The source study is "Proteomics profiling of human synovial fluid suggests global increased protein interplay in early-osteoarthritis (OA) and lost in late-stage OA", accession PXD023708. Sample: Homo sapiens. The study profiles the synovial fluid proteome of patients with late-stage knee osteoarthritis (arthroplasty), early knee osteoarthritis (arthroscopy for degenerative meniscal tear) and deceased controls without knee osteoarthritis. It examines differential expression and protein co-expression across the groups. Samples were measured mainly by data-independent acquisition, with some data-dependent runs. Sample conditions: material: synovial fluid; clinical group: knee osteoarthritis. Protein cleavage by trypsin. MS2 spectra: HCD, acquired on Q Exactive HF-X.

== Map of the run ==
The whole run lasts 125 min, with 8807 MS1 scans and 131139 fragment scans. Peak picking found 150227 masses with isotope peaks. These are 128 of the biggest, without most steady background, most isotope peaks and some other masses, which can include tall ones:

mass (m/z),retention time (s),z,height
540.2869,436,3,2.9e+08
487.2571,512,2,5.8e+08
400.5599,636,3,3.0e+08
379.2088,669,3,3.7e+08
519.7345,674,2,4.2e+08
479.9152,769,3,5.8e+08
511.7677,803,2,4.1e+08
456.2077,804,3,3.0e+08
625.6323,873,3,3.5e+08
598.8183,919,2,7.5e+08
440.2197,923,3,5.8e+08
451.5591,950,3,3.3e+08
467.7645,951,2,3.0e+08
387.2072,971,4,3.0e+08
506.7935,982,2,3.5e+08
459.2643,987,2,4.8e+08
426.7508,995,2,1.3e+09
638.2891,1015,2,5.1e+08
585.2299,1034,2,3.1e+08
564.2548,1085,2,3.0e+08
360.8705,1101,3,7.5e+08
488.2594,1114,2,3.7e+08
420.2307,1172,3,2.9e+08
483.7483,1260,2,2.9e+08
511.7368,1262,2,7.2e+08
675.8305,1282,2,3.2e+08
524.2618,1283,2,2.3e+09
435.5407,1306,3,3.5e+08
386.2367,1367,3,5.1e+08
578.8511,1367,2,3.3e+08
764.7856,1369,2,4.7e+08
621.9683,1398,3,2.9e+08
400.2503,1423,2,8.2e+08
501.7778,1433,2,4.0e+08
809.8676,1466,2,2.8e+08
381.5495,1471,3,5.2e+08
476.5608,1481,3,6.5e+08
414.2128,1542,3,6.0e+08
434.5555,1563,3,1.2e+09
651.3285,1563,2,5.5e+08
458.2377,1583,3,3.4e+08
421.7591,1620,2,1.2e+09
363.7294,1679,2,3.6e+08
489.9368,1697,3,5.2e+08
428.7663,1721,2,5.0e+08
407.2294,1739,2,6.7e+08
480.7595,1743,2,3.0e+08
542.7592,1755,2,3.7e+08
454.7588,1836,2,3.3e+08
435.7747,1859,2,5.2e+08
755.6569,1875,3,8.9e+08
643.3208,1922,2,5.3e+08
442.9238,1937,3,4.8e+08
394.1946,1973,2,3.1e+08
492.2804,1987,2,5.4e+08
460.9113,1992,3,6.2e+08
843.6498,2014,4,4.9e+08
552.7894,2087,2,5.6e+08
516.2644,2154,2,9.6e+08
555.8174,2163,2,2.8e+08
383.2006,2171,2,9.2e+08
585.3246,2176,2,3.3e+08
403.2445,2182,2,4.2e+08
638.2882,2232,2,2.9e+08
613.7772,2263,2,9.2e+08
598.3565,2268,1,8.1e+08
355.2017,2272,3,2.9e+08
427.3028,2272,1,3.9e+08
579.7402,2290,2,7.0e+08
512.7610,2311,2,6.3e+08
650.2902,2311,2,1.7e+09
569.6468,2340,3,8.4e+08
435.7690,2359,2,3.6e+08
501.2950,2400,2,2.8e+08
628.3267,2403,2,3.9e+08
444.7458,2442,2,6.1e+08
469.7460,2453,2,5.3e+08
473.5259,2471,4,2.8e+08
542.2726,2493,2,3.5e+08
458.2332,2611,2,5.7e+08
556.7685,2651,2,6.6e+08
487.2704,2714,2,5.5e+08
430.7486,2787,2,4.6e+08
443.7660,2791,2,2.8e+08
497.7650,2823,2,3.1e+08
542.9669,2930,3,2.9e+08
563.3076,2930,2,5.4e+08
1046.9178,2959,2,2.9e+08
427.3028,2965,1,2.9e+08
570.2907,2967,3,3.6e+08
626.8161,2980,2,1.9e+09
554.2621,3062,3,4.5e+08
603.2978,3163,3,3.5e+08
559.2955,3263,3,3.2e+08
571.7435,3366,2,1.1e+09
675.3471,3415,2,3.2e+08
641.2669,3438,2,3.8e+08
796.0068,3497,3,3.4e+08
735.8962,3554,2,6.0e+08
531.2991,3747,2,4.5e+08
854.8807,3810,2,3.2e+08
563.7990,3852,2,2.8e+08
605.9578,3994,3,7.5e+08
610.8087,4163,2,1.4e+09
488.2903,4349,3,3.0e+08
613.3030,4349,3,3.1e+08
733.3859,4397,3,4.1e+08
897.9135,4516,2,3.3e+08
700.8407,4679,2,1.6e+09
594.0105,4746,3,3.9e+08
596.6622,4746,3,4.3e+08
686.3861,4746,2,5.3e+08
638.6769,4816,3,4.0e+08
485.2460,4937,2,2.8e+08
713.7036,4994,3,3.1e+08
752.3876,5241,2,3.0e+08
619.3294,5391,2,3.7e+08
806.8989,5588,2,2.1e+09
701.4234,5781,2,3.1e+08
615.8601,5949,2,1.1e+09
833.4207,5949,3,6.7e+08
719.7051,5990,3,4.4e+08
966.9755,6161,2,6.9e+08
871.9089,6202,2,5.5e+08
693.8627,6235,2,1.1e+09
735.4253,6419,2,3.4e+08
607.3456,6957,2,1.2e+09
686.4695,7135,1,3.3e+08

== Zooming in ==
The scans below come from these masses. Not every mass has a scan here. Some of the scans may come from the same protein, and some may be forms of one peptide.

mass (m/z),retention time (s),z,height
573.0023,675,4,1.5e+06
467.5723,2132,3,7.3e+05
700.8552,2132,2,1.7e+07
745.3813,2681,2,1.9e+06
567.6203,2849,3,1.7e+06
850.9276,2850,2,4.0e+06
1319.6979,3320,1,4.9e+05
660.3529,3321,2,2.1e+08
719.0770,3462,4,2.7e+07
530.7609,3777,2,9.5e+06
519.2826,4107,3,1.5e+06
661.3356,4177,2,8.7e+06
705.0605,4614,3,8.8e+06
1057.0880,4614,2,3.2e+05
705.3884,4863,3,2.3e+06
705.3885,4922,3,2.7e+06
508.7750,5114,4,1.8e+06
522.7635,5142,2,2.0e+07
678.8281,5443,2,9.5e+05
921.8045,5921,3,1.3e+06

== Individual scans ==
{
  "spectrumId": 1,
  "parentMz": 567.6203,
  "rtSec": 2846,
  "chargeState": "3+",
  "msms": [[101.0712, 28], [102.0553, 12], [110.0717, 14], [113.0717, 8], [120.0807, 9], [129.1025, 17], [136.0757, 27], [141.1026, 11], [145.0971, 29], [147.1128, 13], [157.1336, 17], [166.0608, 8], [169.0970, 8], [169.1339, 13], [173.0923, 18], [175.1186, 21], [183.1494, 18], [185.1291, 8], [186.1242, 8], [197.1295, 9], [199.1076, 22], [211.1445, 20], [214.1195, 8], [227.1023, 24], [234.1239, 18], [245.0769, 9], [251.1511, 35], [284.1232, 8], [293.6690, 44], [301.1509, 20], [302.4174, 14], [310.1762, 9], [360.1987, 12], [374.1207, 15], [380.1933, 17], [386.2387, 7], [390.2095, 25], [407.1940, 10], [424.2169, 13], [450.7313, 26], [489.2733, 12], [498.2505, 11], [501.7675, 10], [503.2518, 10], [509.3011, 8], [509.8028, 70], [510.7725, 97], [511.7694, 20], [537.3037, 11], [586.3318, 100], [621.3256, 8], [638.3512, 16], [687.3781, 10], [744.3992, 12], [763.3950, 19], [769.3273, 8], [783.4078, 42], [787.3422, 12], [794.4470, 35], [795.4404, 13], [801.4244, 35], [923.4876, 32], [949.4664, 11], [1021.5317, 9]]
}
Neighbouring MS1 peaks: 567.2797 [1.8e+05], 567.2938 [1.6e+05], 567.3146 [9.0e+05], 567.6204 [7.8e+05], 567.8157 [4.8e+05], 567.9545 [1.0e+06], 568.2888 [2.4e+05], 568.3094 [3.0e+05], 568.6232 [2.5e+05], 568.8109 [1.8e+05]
Labelled peaks:
imm Q	101.0712
imm E	102.0553
a(2)	145.0971
b(2)	173.0923
y(1)	175.1186
b(3)-NH3	284.1232
y(5) 2+	293.6690
b(3)	301.1509
internal DEE	374.1207
y(3)	390.2095
y(4)	489.2733
y(5)	586.3318
y(6)	687.3781
y(7)	744.3992
y(8)-H2O	783.4078
b(7)	787.3422
y(8)	801.4244
Leading candidate: TAQLDEELGGTPVQSR (confidence 99%)
Protein: Gelsolin (GSN, P06396)

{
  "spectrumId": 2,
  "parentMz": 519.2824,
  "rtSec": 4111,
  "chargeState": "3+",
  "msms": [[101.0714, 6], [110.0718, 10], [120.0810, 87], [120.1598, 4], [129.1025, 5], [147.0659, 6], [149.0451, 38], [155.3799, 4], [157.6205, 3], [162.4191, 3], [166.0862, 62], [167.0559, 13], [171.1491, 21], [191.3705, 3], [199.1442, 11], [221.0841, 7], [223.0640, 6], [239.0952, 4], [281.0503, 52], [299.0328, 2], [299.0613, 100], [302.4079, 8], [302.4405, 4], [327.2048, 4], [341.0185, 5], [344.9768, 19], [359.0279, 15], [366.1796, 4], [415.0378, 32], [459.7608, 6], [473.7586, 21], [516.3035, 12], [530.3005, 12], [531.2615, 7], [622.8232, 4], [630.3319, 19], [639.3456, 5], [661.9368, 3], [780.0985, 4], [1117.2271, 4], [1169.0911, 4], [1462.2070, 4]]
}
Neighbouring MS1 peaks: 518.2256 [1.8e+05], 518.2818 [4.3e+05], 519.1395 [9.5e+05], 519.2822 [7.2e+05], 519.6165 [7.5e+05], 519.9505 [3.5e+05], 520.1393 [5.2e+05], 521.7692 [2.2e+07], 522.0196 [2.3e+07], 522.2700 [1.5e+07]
Labelled peaks:
imm Q	101.0714
imm H	110.0718
imm F	120.0810
y(1)	166.0862
a(2)	171.1491
b(2)	199.1442
b(3)	327.2048
b(9) 2+	473.7586
b(10) 2+	530.3005
b(12)-H2O 2+	630.3319
Leading candidate: VVQGKEPAHLMSLF (confidence 85%)
Protein: Gelsolin (GSN, P06396)

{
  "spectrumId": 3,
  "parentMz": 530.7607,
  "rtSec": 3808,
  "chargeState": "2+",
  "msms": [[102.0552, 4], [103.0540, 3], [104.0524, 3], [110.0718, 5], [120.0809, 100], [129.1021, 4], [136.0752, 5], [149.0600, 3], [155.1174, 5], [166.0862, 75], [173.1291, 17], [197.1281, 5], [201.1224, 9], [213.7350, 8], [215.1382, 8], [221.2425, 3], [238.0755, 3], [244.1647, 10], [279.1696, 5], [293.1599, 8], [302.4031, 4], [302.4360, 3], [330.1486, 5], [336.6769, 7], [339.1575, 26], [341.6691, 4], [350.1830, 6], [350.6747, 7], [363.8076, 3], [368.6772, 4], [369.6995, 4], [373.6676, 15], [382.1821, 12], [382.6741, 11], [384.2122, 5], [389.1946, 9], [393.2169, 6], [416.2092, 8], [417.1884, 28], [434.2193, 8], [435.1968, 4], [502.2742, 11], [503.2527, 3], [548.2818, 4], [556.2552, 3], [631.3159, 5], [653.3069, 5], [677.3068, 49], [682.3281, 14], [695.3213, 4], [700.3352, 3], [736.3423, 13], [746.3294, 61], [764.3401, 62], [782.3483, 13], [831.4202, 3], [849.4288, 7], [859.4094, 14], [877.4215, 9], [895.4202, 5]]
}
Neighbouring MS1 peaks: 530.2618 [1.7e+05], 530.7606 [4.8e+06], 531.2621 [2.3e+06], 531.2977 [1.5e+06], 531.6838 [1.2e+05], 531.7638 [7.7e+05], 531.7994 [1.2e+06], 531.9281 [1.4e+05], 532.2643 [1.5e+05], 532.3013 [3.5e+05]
Labelled peaks:
a(1)	102.0552
imm M	104.0524
imm H	110.0718
imm F	120.0809
y(1)	166.0862
internal SL-CO	173.1291
internal SL	201.1224
y(2)	279.1696
b(6)-H2O 2+	339.1575
b(7)-H2O 2+	382.6741
b(4)-H2O	417.1884
b(4)	435.1968
b(5)	548.2818
b(6)-CH4SO	631.3159
internal PAHLM(+15.99)S	653.3069
b(6)-H2O	677.3068
b(6)	695.3213
b(7)-H2O	764.3401
b(7)	782.3483
b(8)-H2O	877.4215
Leading candidate: EPAHLM(+15.99)SLF (confidence 99%)
Protein: Gelsolin (GSN, P06396)

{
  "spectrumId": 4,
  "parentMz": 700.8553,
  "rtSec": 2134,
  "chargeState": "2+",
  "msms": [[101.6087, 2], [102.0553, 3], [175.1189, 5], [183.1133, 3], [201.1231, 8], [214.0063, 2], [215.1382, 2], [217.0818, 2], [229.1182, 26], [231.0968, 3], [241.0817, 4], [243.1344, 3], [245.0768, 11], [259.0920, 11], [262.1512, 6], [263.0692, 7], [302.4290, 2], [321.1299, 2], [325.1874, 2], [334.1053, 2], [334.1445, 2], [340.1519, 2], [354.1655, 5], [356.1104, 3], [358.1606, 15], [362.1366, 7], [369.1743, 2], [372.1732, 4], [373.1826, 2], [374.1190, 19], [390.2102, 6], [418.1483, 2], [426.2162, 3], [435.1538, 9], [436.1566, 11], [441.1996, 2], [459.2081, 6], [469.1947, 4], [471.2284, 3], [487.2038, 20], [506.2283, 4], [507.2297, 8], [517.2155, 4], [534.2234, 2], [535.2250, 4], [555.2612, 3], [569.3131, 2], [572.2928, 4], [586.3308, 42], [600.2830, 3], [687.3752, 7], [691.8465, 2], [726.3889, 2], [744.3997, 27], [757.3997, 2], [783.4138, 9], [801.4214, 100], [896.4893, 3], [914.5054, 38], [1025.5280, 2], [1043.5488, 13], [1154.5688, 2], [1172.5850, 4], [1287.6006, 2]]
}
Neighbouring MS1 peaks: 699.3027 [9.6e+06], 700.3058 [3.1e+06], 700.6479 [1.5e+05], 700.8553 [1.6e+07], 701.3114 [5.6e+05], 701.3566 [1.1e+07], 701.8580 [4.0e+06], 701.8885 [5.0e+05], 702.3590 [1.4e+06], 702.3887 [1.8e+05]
Against scan 1, this peptide measures about 300.14 Da lighter. Shared peaks include scan 1's y(1), y(3), y(5), y(6), y(7) and y(8). Shifted by that mass: scan 1's b(7) to 487.2038 (b(4) here).
Labelled peaks:
imm E	102.0553
y(1)	175.1189
a(2)	201.1231
internal EL-CO	215.1382
internal DE-CO	217.0818
b(2)	229.1182
internal EE-CO	231.0968
internal EE-H2O	241.0817
internal EL	243.1344
internal DE	245.0768
internal EE	259.0920
y(2)	262.1512
internal PVQ	325.1874
b(3)-H2O	340.1519
internal DEE-H2O	356.1104
b(3)	358.1606
y(3)-NH3	373.1826
internal DEE	374.1190
y(3)	390.2102
a(4)	459.2081
b(4)-H2O	469.1947
b(4)	487.2038
a(5)	572.2928
y(5)	586.3308
b(5)	600.2830
y(6)	687.3752
prec-H2O 2+	691.8465
y(7)-H2O	726.3889
y(7)	744.3997
y(8)-H2O	783.4138
y(8)	801.4214
y(9)-H2O	896.4893
y(9)	914.5054
y(10)-H2O	1025.5280
y(10)	1043.5488
y(11)	1172.5850
Leading candidate: LDEELGGTPVQSR (confidence 99%)
Protein: Gelsolin (GSN, P06396)

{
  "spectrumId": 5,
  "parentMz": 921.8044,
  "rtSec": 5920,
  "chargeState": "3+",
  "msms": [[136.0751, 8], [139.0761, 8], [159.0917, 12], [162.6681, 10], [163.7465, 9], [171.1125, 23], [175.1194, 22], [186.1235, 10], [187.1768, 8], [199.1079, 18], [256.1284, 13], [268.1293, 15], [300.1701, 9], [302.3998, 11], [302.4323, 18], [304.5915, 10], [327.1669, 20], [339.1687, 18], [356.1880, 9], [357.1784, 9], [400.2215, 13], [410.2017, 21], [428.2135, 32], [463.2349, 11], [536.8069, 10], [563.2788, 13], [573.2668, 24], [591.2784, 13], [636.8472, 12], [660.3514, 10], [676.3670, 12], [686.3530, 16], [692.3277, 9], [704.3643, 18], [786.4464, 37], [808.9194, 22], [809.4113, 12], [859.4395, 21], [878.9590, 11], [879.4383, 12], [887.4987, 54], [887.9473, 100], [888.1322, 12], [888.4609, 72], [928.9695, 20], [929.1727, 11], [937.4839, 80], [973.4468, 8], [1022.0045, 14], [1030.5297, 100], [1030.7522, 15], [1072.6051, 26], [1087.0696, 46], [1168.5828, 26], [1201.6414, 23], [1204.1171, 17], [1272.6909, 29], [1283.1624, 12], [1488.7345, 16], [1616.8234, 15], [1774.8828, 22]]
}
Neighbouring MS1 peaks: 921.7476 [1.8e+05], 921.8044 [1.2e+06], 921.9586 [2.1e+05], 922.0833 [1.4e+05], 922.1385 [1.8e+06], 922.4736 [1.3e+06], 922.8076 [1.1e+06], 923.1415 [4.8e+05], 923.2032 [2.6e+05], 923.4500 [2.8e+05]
Labelled peaks:
imm Y	136.0751
imm W	159.0917
a(2)	171.1125
y(1)	175.1194
b(2)	199.1079
internal PSA	256.1284
b(3)-H2O	268.1293
internal LW	300.1701
internal PSAA	327.1669
b(4)-H2O	339.1687
b(4)	357.1784
a(5)	400.2215
b(5)-H2O	410.2017
b(5)	428.2135
internal YLW	463.2349
y(9) 2+	536.8069
a(6)	563.2788
b(6)-H2O	573.2668
b(6)	591.2784
y(11) 2+	636.8472
a(7)	676.3670
b(7)-H2O	686.3530
b(7)	704.3643
y(7)	786.4464
y(15) 2+	808.9194
y(16) 2+	859.4395
y(17)-H2O 2+	878.9590
y(17)-NH3 2+	879.4383
y(8)	887.4987
y(17) 2+	887.9473
y(18)-NH3 2+	928.9695
y(18) 2+	937.4839
y(19)-NH3 2+	1022.0045
y(19) 2+	1030.5297
y(9)	1072.6051
y(20) 2+	1087.0696
y(21) 2+	1168.5828
y(10)	1201.6414
y(22) 2+	1204.1171
y(11)	1272.6909
y(24) 2+	1283.1624
y(15)	1616.8234
y(17)	1774.8828
Leading candidate: TPSAAYLWVGTGASEAEK(+57.02)TGAQELLR (confidence 90%)
Protein: Gelsolin (GSN, P06396)

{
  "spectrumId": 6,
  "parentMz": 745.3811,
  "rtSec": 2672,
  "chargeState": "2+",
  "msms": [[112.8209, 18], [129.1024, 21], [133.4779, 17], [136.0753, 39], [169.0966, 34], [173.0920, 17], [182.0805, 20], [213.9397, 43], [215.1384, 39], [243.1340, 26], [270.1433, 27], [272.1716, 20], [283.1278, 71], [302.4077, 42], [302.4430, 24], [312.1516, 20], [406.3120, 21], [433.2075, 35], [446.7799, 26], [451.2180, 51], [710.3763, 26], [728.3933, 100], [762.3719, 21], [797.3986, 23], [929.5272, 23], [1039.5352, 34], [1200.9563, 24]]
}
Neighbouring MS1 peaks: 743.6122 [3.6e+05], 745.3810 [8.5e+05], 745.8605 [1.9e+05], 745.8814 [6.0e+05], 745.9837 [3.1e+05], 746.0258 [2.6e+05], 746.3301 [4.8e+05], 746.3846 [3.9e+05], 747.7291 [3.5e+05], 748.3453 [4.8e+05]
Labelled peaks:
imm Y	136.0753
internal PA	169.0966
internal AT	173.0920
y(1)	182.0805
a(2)	215.1384
b(2)	243.1340
internal PAT	270.1433
y(2)	283.1278
y(4)-H2O	433.2075
y(4)	451.2180
b(7)-H2O	710.3763
b(7)	728.3933
y(7)	762.3719
b(10)	1039.5352
Leading candidate: IEGSNKVPVDPATY (confidence 90%)
Protein: Gelsolin (GSN, P06396)

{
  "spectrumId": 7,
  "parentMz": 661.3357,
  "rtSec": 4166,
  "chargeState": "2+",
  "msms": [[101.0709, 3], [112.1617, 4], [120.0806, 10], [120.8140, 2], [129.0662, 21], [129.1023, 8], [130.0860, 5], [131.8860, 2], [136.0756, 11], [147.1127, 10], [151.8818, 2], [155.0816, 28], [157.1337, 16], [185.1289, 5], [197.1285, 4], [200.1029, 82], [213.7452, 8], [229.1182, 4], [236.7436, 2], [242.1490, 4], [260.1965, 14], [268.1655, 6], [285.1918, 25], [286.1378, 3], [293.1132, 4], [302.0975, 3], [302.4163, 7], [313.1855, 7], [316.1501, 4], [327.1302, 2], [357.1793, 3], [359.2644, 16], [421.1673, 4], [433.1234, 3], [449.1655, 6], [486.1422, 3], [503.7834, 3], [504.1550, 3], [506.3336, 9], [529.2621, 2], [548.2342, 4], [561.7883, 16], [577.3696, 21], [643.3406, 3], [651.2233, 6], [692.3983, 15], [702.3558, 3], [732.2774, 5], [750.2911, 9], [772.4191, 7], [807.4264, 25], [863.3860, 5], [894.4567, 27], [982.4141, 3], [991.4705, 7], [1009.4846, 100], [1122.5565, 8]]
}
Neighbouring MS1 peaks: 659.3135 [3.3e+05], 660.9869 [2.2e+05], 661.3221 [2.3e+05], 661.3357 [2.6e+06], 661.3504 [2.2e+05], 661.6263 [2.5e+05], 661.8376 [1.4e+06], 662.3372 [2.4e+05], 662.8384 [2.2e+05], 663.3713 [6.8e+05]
Labelled peaks:
a(2)	101.0709
imm F	120.0806
b(2)	129.0662
y(1)-H2O	129.1023
y(1)-NH3	130.0860
y(1)	147.1127
internal AL-CO	157.1337
internal AL	185.1289
b(3)	200.1029
internal LN(+0.98)	229.1182
internal GAL	242.1490
y(2)	260.1965
a(4)	285.1918
internal N(+0.98)DA	302.0975
b(4)	313.1855
internal LN(+0.98)S	316.1501
internal GALN(+0.98)	357.1793
y(3)	359.2644
internal N(+0.98)SN(+0.98)D	433.1234
internal N(+0.98)DAF	449.1655
y(4)	506.3336
y(10) 2+	561.7883
y(5)	577.3696
y(6)	692.3983
y(7)	807.4264
y(8)	894.4567
y(9)-H2O	991.4705
y(9)	1009.4846
y(10)	1122.5565
Leading candidate: AGALN(+0.98)SN(+0.98)DAFVLK (confidence 99%)
Protein: Gelsolin (GSN, P06396)

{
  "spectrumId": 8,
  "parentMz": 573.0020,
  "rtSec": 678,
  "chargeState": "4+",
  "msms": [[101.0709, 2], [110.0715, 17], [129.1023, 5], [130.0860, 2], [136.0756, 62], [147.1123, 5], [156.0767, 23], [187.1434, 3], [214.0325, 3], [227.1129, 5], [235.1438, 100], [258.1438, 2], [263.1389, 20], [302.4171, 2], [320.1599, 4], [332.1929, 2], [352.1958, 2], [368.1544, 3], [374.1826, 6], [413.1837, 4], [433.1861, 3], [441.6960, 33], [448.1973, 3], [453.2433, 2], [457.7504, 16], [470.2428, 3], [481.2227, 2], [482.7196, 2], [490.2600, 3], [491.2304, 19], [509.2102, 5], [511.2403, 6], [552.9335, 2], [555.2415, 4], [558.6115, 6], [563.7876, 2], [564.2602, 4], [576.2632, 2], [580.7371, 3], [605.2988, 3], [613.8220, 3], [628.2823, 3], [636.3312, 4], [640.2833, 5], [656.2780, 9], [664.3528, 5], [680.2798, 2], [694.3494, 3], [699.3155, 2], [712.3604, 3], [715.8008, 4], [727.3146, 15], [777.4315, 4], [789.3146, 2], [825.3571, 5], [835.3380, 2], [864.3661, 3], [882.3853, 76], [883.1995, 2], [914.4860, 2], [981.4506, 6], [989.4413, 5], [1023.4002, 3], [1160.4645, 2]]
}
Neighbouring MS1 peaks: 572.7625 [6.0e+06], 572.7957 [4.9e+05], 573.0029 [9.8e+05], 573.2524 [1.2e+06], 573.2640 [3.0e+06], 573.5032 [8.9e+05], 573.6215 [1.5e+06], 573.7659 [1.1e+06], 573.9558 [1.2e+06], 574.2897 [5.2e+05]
Labelled peaks:
imm Q	101.0709
imm H	110.0715
y(1)-H2O	129.1023
y(1)-NH3	130.0860
y(1)	147.1123
a(2)	187.1434
y(2)-NH3	258.1438
y(3)	332.1929
b(3)	352.1958
b(4)	453.2433
y(5)	490.2600
y(11) 2+	580.7371
y(13) 2+	680.2798
b(7)-H2O	694.3494
b(7)	712.3604
y(14) 2+	715.8008
y(15) 2+	789.3146
y(8)	835.3380
y(10)	1023.4002
y(11)	1160.4645
Leading candidate: TLHTSTAM(+15.99)AAQHGMDDDGTGQK (confidence 90%)
Protein: Gelsolin (GSN, P06396)

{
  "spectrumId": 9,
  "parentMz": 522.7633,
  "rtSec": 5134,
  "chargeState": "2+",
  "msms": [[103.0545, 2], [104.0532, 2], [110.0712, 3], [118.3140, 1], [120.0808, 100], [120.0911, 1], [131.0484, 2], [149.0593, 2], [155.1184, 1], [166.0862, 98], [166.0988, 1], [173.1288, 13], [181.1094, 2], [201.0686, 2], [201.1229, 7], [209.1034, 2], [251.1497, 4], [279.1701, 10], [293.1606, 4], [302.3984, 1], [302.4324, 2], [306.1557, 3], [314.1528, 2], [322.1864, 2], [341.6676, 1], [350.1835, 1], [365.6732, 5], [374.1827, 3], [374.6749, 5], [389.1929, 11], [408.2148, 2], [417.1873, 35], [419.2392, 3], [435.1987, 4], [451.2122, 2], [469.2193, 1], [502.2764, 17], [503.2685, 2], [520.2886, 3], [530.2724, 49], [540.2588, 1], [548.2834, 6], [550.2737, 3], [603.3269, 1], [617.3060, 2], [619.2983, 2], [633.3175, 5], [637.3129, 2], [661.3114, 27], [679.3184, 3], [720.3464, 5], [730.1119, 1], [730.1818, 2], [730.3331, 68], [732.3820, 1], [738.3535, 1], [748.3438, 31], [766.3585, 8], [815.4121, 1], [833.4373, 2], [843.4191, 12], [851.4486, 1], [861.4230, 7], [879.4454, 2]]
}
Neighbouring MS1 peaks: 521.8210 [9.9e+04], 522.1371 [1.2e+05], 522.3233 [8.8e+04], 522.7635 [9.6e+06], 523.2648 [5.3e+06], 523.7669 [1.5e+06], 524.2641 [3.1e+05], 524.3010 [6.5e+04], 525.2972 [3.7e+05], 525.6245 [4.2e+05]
Relative to scan 3, this peptide measures about 15.99 Da lighter. Shared peaks include scan 3's b(4), b(5), y(1) and y(2). Moved by the same mass: scan 3's b(6) to 679.3184, b(7) to 766.3585.
Labelled peaks:
imm M	104.0532
imm H	110.0712
imm F	120.0808
y(1)	166.0862
internal SL-CO	173.1288
internal AH-CO	181.1094
internal SL	201.1229
internal AH	209.1034
internal HL	251.1497
y(2)	279.1701
internal PAH	306.1557
internal AHL	322.1864
b(7)-H2O 2+	374.6749
b(4)-H2O	417.1873
internal PAHL	419.2392
b(4)	435.1987
internal HLMS	469.2193
a(5)	520.2886
b(5)-H2O	530.2724
b(5)	548.2834
internal PAHLMS	637.3129
b(6)-H2O	661.3114
b(6)	679.3184
b(7)-H2O	748.3438
b(7)	766.3585
a(8)	851.4486
b(8)-H2O	861.4230
b(8)	879.4454
Leading candidate: EPAHLMSLF (confidence 98%)
Protein: Gelsolin (GSN, P06396)

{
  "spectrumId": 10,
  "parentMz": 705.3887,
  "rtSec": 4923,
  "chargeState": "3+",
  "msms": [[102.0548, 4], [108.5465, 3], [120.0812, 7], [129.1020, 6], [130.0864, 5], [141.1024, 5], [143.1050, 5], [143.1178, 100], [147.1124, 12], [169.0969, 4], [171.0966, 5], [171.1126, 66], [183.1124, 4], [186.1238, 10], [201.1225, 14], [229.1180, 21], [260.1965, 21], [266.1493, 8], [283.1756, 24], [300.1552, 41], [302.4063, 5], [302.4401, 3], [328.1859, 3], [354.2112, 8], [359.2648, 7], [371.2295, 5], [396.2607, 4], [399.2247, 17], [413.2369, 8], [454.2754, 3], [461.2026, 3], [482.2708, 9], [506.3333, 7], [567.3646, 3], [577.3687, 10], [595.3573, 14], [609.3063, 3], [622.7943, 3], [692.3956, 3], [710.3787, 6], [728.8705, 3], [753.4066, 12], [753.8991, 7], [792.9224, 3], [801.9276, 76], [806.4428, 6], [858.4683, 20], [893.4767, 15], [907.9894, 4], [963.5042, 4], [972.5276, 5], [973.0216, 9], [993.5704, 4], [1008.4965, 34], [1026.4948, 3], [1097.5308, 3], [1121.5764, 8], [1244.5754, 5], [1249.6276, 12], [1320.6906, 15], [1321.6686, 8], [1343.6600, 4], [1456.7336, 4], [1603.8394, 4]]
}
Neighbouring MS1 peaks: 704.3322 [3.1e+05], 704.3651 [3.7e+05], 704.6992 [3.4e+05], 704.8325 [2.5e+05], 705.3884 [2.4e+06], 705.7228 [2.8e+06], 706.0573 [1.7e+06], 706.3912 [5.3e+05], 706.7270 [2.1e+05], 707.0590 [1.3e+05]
Compared with scan 7, the neutral mass is about 792.49 Da heavier. Recurring here: that scan's y(1), y(2), y(3), y(4), y(5) and y(6).
Labelled peaks:
imm E	102.0548
imm F	120.0812
y(1)-H2O	129.1020
y(1)-NH3	130.0864
a(2)	143.1178
y(1)	147.1124
b(2)	171.1126
internal VE-CO	201.1225
internal VE	229.1180
y(2)	260.1965
b(3)	300.1552
internal VEV	328.1859
y(3)	359.2648
a(4)	371.2295
b(4)	399.2247
y(4)	506.3333
y(5)	577.3687
y(6)	692.3956
y(14) 2+	753.4066
y(15)-H2O 2+	792.9224
y(15) 2+	801.9276
y(7)	806.4428
y(16) 2+	858.4683
y(8)	893.4767
y(18) 2+	972.5276
y(18) 2+ isotope	973.0216
Leading candidate: AVEVLPK(+58.01)AGALNSNDAFVLK (confidence 60%)
Protein: Gelsolin (GSN, P06396), if the peptide is right

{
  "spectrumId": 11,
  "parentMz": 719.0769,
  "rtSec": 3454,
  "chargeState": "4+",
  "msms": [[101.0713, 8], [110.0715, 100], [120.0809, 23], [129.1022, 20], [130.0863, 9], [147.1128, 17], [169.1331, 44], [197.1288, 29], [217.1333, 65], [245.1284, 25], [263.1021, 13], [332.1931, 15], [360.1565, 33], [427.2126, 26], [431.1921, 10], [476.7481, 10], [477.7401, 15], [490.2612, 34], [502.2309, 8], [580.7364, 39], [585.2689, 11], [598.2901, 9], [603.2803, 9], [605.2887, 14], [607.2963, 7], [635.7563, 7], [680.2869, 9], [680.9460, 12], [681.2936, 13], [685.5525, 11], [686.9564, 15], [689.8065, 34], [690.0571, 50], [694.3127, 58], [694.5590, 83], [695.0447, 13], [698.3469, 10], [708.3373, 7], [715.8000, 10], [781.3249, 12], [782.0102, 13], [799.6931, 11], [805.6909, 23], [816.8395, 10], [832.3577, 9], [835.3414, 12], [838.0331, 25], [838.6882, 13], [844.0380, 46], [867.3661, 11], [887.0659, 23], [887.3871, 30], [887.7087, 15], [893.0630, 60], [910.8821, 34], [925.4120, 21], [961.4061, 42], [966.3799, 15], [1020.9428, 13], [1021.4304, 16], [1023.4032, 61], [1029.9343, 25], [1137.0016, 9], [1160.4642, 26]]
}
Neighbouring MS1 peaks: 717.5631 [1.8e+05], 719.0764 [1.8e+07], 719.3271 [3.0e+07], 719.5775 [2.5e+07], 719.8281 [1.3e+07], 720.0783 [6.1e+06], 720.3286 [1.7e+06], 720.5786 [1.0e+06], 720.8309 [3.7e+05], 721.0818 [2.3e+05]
Relative to scan 8, the neutral mass is about 584.30 Da heavier. The peaks in common include scan 8's y(3), y(5), y(8), y(10), y(11), y(11) 2+, y(13) 2+ and y(14) 2+.
Labelled peaks:
imm Q	101.0713
imm H	110.0715
imm F	120.0809
y(1)-H2O	129.1022
y(1)-NH3	130.0863
y(1)	147.1128
a(2)	169.1331
b(2)	197.1288
internal PF-CO	217.1333
internal PF	245.1284
internal FD	263.1021
y(3)	332.1931
internal PFD	360.1565
internal PFDA	431.1921
b(9) 2+	476.7481
y(5)	490.2612
internal PFDAA	502.2309
y(11) 2+	580.7364
internal PFDAAT	603.2803
y(6)	605.2887
y(12)-H2O 2+	635.7563
y(13) 2+	680.2869
y(20) 3+	686.9564
y(27) 4+	694.3127
y(27) 4+ isotope	694.5590
y(14) 2+	715.8000
y(15) 2+	781.3249
y(23) 3+	782.0102
y(24) 3+	805.6909
y(16) 2+	816.8395
y(8)	835.3414
y(25) 3+	844.0380
y(17) 2+	867.3661
y(26) 3+	893.0630
y(18) 2+	910.8821
y(27) 3+	925.4120
y(19) 2+	961.4061
y(9)	966.3799
y(20)-NH3 2+	1021.4304
y(10)	1023.4032
y(20) 2+	1029.9343
y(22) 2+	1137.0016
y(11)	1160.4642
Leading candidate: VPFDAATLHTSTAMAAQHGMDDDGTGQK (confidence 99%)
Protein: Gelsolin (GSN, P06396)

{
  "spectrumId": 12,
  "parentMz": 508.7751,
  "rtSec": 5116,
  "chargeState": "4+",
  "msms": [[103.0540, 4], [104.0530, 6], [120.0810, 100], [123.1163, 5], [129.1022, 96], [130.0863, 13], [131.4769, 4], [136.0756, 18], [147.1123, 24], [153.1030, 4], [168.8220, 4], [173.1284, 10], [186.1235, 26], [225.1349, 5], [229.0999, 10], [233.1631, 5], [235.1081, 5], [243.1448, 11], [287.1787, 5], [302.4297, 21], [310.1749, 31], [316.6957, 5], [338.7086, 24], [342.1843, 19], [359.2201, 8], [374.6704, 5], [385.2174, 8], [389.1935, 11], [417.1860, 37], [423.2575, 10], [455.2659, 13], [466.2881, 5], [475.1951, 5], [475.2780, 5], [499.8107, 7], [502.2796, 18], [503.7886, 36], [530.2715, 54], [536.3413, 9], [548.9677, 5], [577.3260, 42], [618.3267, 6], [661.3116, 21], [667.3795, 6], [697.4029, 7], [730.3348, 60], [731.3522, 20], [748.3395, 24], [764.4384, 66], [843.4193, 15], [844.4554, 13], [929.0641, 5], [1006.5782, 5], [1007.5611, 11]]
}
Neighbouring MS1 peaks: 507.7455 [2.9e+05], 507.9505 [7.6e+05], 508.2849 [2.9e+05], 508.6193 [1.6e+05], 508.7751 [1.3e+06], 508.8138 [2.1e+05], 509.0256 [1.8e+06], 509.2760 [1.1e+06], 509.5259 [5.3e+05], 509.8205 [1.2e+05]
Labelled peaks:
imm M	104.0530
imm F	120.0810
y(1)-H2O	129.1022
y(1)-NH3	130.0863
imm Y	136.0756
y(1)	147.1123
internal GK	186.1235
internal PM	229.0999
internal GGK	243.1448
y(2)	310.1749
internal PMI	342.1843
b(7)-H2O 2+	374.6704
y(10) 3+	385.2174
b(4)-H2O	417.1860
y(3)	423.2575
internal PMII	455.2659
y(8) 2+	475.2780
y(9) 2+	503.7886
b(5)-H2O	530.2715
y(4)	536.3413
y(10) 2+	577.3260
internal PMIIY	618.3267
b(6)-H2O	661.3116
y(5)	667.3795
b(7)-H2O	748.3395
y(6)	764.4384
y(9)	1006.5782
Leading candidate: EPAHLMSLFGGKPMIIYK (confidence 99%)
Protein: Gelsolin (GSN, P06396)

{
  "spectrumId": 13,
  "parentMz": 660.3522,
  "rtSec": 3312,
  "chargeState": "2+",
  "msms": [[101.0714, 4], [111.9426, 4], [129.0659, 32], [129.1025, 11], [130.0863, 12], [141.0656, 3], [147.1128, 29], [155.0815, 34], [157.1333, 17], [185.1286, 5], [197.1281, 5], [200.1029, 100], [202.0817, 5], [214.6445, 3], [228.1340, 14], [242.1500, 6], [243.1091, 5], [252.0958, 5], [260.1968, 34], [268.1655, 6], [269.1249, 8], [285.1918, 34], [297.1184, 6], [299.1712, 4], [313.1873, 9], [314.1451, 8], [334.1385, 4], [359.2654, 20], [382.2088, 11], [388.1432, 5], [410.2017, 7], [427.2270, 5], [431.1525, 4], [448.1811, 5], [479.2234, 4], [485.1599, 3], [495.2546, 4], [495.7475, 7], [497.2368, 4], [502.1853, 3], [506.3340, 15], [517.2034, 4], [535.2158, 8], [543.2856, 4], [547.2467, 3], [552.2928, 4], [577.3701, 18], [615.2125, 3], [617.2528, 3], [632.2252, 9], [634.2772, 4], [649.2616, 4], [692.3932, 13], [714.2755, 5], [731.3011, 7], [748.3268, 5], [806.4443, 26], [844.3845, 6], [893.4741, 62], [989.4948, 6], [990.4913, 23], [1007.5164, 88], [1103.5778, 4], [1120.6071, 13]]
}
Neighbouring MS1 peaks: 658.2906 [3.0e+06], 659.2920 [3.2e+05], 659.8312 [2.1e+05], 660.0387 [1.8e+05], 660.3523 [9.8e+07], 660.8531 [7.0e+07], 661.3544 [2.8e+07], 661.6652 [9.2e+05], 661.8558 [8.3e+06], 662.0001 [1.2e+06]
Against scan 7, this peptide measures about 1.97 Da lighter. The peaks in common include scan 7's b(3), b(4), y(1), y(2), y(3), y(4), y(5) and y(6). Moved by the same mass: that scan's y(9) to 1007.5164, y(10) to 1120.6071.
Labelled peaks:
a(2)	101.0714
b(2)	129.0659
y(1)-H2O	129.1025
y(1)-NH3	130.0863
y(1)	147.1128
internal AL-CO	157.1333
internal AL	185.1286
b(3)	200.1029
internal NS	202.0817
internal LN	228.1340
internal GAL	242.1500
y(2)	260.1968
a(4)	285.1918
internal ALN	299.1712
b(4)	313.1873
internal DAF	334.1385
y(3)	359.2654
internal SNDA	388.1432
b(5)-NH3	410.2017
b(5)	427.2270
internal NSND	431.1525
internal NDAF	448.1811
y(9)-H2O 2+	495.2546
y(9)-NH3 2+	495.7475
b(6)-NH3	497.2368
y(4)	506.3340
y(10)-NH3 2+	552.2928
y(5)	577.3701
y(6)	692.3932
y(7)	806.4443
y(8)	893.4741
y(9)-NH3	990.4913
y(9)	1007.5164
y(10)-NH3	1103.5778
y(10)	1120.6071
Leading candidate: AGALNSNDAFVLK (confidence 99%)
Protein: Gelsolin (GSN, P06396)

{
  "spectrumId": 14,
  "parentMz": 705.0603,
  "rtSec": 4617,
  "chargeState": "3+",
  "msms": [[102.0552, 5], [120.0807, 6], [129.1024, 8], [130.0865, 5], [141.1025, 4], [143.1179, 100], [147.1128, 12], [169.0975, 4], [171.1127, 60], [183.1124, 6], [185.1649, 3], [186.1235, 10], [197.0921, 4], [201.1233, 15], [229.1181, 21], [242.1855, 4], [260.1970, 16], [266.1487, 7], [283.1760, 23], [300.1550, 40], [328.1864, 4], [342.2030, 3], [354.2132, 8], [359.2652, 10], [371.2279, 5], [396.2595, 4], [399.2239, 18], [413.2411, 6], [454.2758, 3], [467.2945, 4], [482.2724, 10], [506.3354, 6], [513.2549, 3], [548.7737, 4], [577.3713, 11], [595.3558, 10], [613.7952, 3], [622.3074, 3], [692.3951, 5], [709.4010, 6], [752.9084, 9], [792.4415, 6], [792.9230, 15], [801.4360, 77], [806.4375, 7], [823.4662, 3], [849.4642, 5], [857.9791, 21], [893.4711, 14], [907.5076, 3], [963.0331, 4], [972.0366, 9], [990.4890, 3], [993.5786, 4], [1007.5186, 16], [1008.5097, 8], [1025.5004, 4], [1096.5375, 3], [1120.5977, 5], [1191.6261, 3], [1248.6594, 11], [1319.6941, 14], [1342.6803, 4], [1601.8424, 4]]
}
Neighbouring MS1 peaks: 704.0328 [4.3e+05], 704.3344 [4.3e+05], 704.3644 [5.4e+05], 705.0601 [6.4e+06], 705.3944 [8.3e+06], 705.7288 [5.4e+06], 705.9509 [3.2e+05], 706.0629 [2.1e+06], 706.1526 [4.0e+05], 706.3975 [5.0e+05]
Relative to scan 13, the neutral mass is about 793.47 Da heavier. The peaks in common include that scan's y(3), y(4), y(5), y(6), y(7), y(8), y(9) and y(10). Moved by the same mass: that scan's b(3) to 993.5786 (b(10) here).
Labelled peaks:
imm E	102.0552
imm F	120.0807
y(1)-H2O	129.1024
y(1)-NH3	130.0865
a(2)	143.1179
y(1)	147.1128
b(2)	171.1127
internal VE-CO	201.1233
internal VE	229.1181
y(2)-H2O	242.1855
y(2)	260.1970
internal PK(+57.02)	283.1760
b(3)	300.1550
internal VEV	328.1864
internal EVL	342.2030
internal PK(+57.02)A	354.2132
y(3)	359.2652
a(4)	371.2279
internal LPK(+57.02)	396.2595
b(4)	399.2239
internal LPK(+57.02)A	467.2945
internal PK(+57.02)AGA	482.2724
y(4)	506.3354
y(5)	577.3713
internal PK(+57.02)AGAL	595.3558
y(6)	692.3951
y(14) 2+	752.9084
y(15)-NH3 2+	792.9230
y(15) 2+	801.4360
y(7)	806.4375
y(16)-NH3 2+	849.4642
y(16) 2+	857.9791
y(8)	893.4711
y(17) 2+	907.5076
y(18)-H2O 2+	963.0331
y(18) 2+	972.0366
y(9)-NH3	990.4890
b(10)	993.5786
y(9)	1007.5186
y(10)	1120.5977
y(11)	1191.6261
y(12)	1248.6594
y(13)	1319.6941
Leading candidate: AVEVLPK(+57.02)AGALNSNDAFVLK (confidence 90%)
Protein: Gelsolin (GSN, P06396)

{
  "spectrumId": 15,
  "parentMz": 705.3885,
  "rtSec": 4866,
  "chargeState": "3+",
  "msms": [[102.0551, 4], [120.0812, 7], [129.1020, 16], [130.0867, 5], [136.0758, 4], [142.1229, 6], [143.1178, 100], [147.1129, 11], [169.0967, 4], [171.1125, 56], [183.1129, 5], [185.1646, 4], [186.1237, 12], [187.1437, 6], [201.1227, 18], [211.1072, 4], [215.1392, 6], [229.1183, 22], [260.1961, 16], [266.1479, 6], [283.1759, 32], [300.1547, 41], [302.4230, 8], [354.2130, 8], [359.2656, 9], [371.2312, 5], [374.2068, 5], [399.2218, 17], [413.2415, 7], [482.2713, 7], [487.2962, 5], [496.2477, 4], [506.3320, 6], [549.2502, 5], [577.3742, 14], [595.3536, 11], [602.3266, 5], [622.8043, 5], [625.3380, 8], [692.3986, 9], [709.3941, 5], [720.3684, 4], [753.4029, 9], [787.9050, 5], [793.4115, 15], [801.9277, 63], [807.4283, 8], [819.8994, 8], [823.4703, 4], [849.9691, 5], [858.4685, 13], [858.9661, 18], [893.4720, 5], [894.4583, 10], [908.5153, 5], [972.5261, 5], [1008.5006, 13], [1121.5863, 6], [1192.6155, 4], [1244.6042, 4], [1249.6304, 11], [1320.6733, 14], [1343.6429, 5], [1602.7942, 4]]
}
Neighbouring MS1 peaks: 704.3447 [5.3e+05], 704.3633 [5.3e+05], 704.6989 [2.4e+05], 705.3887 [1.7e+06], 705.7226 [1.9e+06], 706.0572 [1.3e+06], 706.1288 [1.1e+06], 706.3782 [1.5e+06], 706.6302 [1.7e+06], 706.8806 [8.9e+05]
Against scan 14, the neutral mass is about 0.98 Da heavier. Shared peaks include that scan's b(4), y(1), y(2), y(3), y(4), y(5), y(6) and y(8). Shifted by that mass, divided by the ion's charge: that scan's y(14) 2+ to 753.4029, y(15) 2+ to 801.9277, y(16) 2+ to 858.4685, y(18) 2+ to 972.5261.
Labelled peaks:
imm E	102.0551
imm F	120.0812
y(1)-H2O	129.1020
y(1)-NH3	130.0867
a(2)	143.1178
y(1)	147.1129
b(2)	171.1125
internal VE-CO	201.1227
internal VE-H2O	211.1072
internal VE	229.1183
y(2)	260.1961
b(3)	300.1547
y(3)	359.2656
a(4)	371.2312
b(4)	399.2218
y(4)	506.3320
y(5)	577.3742
y(6)	692.3986
y(14) 2+	753.4029
y(15)-NH3 2+	793.4115
y(15) 2+	801.9277
y(16) 2+	858.4685
y(16) 2+ isotope	858.9661
y(8)	893.4720
y(18) 2+	972.5261
Leading candidate: AVEVLPK(+58.01)AGALNSNDAFVLK (confidence 65%)
Protein: Gelsolin (GSN, P06396), if the peptide is right

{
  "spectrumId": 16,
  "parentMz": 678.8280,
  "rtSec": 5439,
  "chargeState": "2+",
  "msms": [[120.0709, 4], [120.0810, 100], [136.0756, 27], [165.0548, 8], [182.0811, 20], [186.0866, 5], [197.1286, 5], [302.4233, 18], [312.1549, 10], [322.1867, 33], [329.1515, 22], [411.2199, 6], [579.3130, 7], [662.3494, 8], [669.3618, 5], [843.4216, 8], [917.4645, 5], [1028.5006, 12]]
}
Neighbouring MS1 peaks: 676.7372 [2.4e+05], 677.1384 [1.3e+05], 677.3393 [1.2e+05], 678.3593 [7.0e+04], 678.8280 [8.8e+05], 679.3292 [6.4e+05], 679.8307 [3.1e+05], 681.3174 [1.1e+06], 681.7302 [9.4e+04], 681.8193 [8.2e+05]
Labelled peaks:
imm F	120.0810
imm Y	136.0756
y(1)	182.0811
internal GQ	186.0866
b(2)	197.1286
internal PVD	312.1549
y(2)	329.1515
b(4)	411.2199
b(6)	579.3130
b(7)-H2O	662.3494
b(8)	843.4216
b(10)	1028.5006
Leading candidate: VPVDPATYGQFY (confidence 99%)
Protein: Gelsolin (GSN, P06396)

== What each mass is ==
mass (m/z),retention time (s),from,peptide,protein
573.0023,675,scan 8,TLHTSTAM(+15.99)AAQHGMDDDGTGQK,GSN
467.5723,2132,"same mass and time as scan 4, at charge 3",LDEELGGTPVQSR,GSN
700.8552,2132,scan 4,LDEELGGTPVQSR,GSN
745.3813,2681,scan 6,IEGSNKVPVDPATY,GSN
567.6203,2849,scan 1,TAQLDEELGGTPVQSR,GSN
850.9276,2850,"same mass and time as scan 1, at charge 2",TAQLDEELGGTPVQSR,GSN
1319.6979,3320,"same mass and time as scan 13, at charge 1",AGALNSNDAFVLK,GSN
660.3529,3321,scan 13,AGALNSNDAFVLK,GSN
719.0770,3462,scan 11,VPFDAATLHTSTAMAAQHGMDDDGTGQK,GSN
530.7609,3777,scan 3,EPAHLM(+15.99)SLF,GSN
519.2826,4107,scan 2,VVQGKEPAHLMSLF,GSN
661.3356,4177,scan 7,AGALN(+0.98)SN(+0.98)DAFVLK,GSN
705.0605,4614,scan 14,AVEVLPK(+57.02)AGALNSNDAFVLK,GSN
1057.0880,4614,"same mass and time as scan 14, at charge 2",AVEVLPK(+57.02)AGALNSNDAFVLK,GSN
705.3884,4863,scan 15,AVEVLPK(+58.01)AGALNSNDAFVLK (uncertain),"GSN, if the peptide is right"
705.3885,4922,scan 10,AVEVLPK(+58.01)AGALNSNDAFVLK (uncertain),"GSN, if the peptide is right"
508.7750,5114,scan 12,EPAHLMSLFGGKPMIIYK,GSN
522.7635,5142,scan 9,EPAHLMSLF,GSN
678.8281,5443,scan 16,VPVDPATYGQFY,GSN
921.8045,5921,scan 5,TPSAAYLWVGTGASEAEK(+57.02)TGAQELLR,GSN

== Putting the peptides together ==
- Scans 1, 2, 3, 4, 5, 6, 7, 8, 9, 11, 12, 13, 14 and 16: 12 peptides of Gelsolin (GSN, P06396). These scans cover residues 420-447, 452-469, 510-548 and 578-623 of its 782 residues. Scans 10 and 15 may belong here too.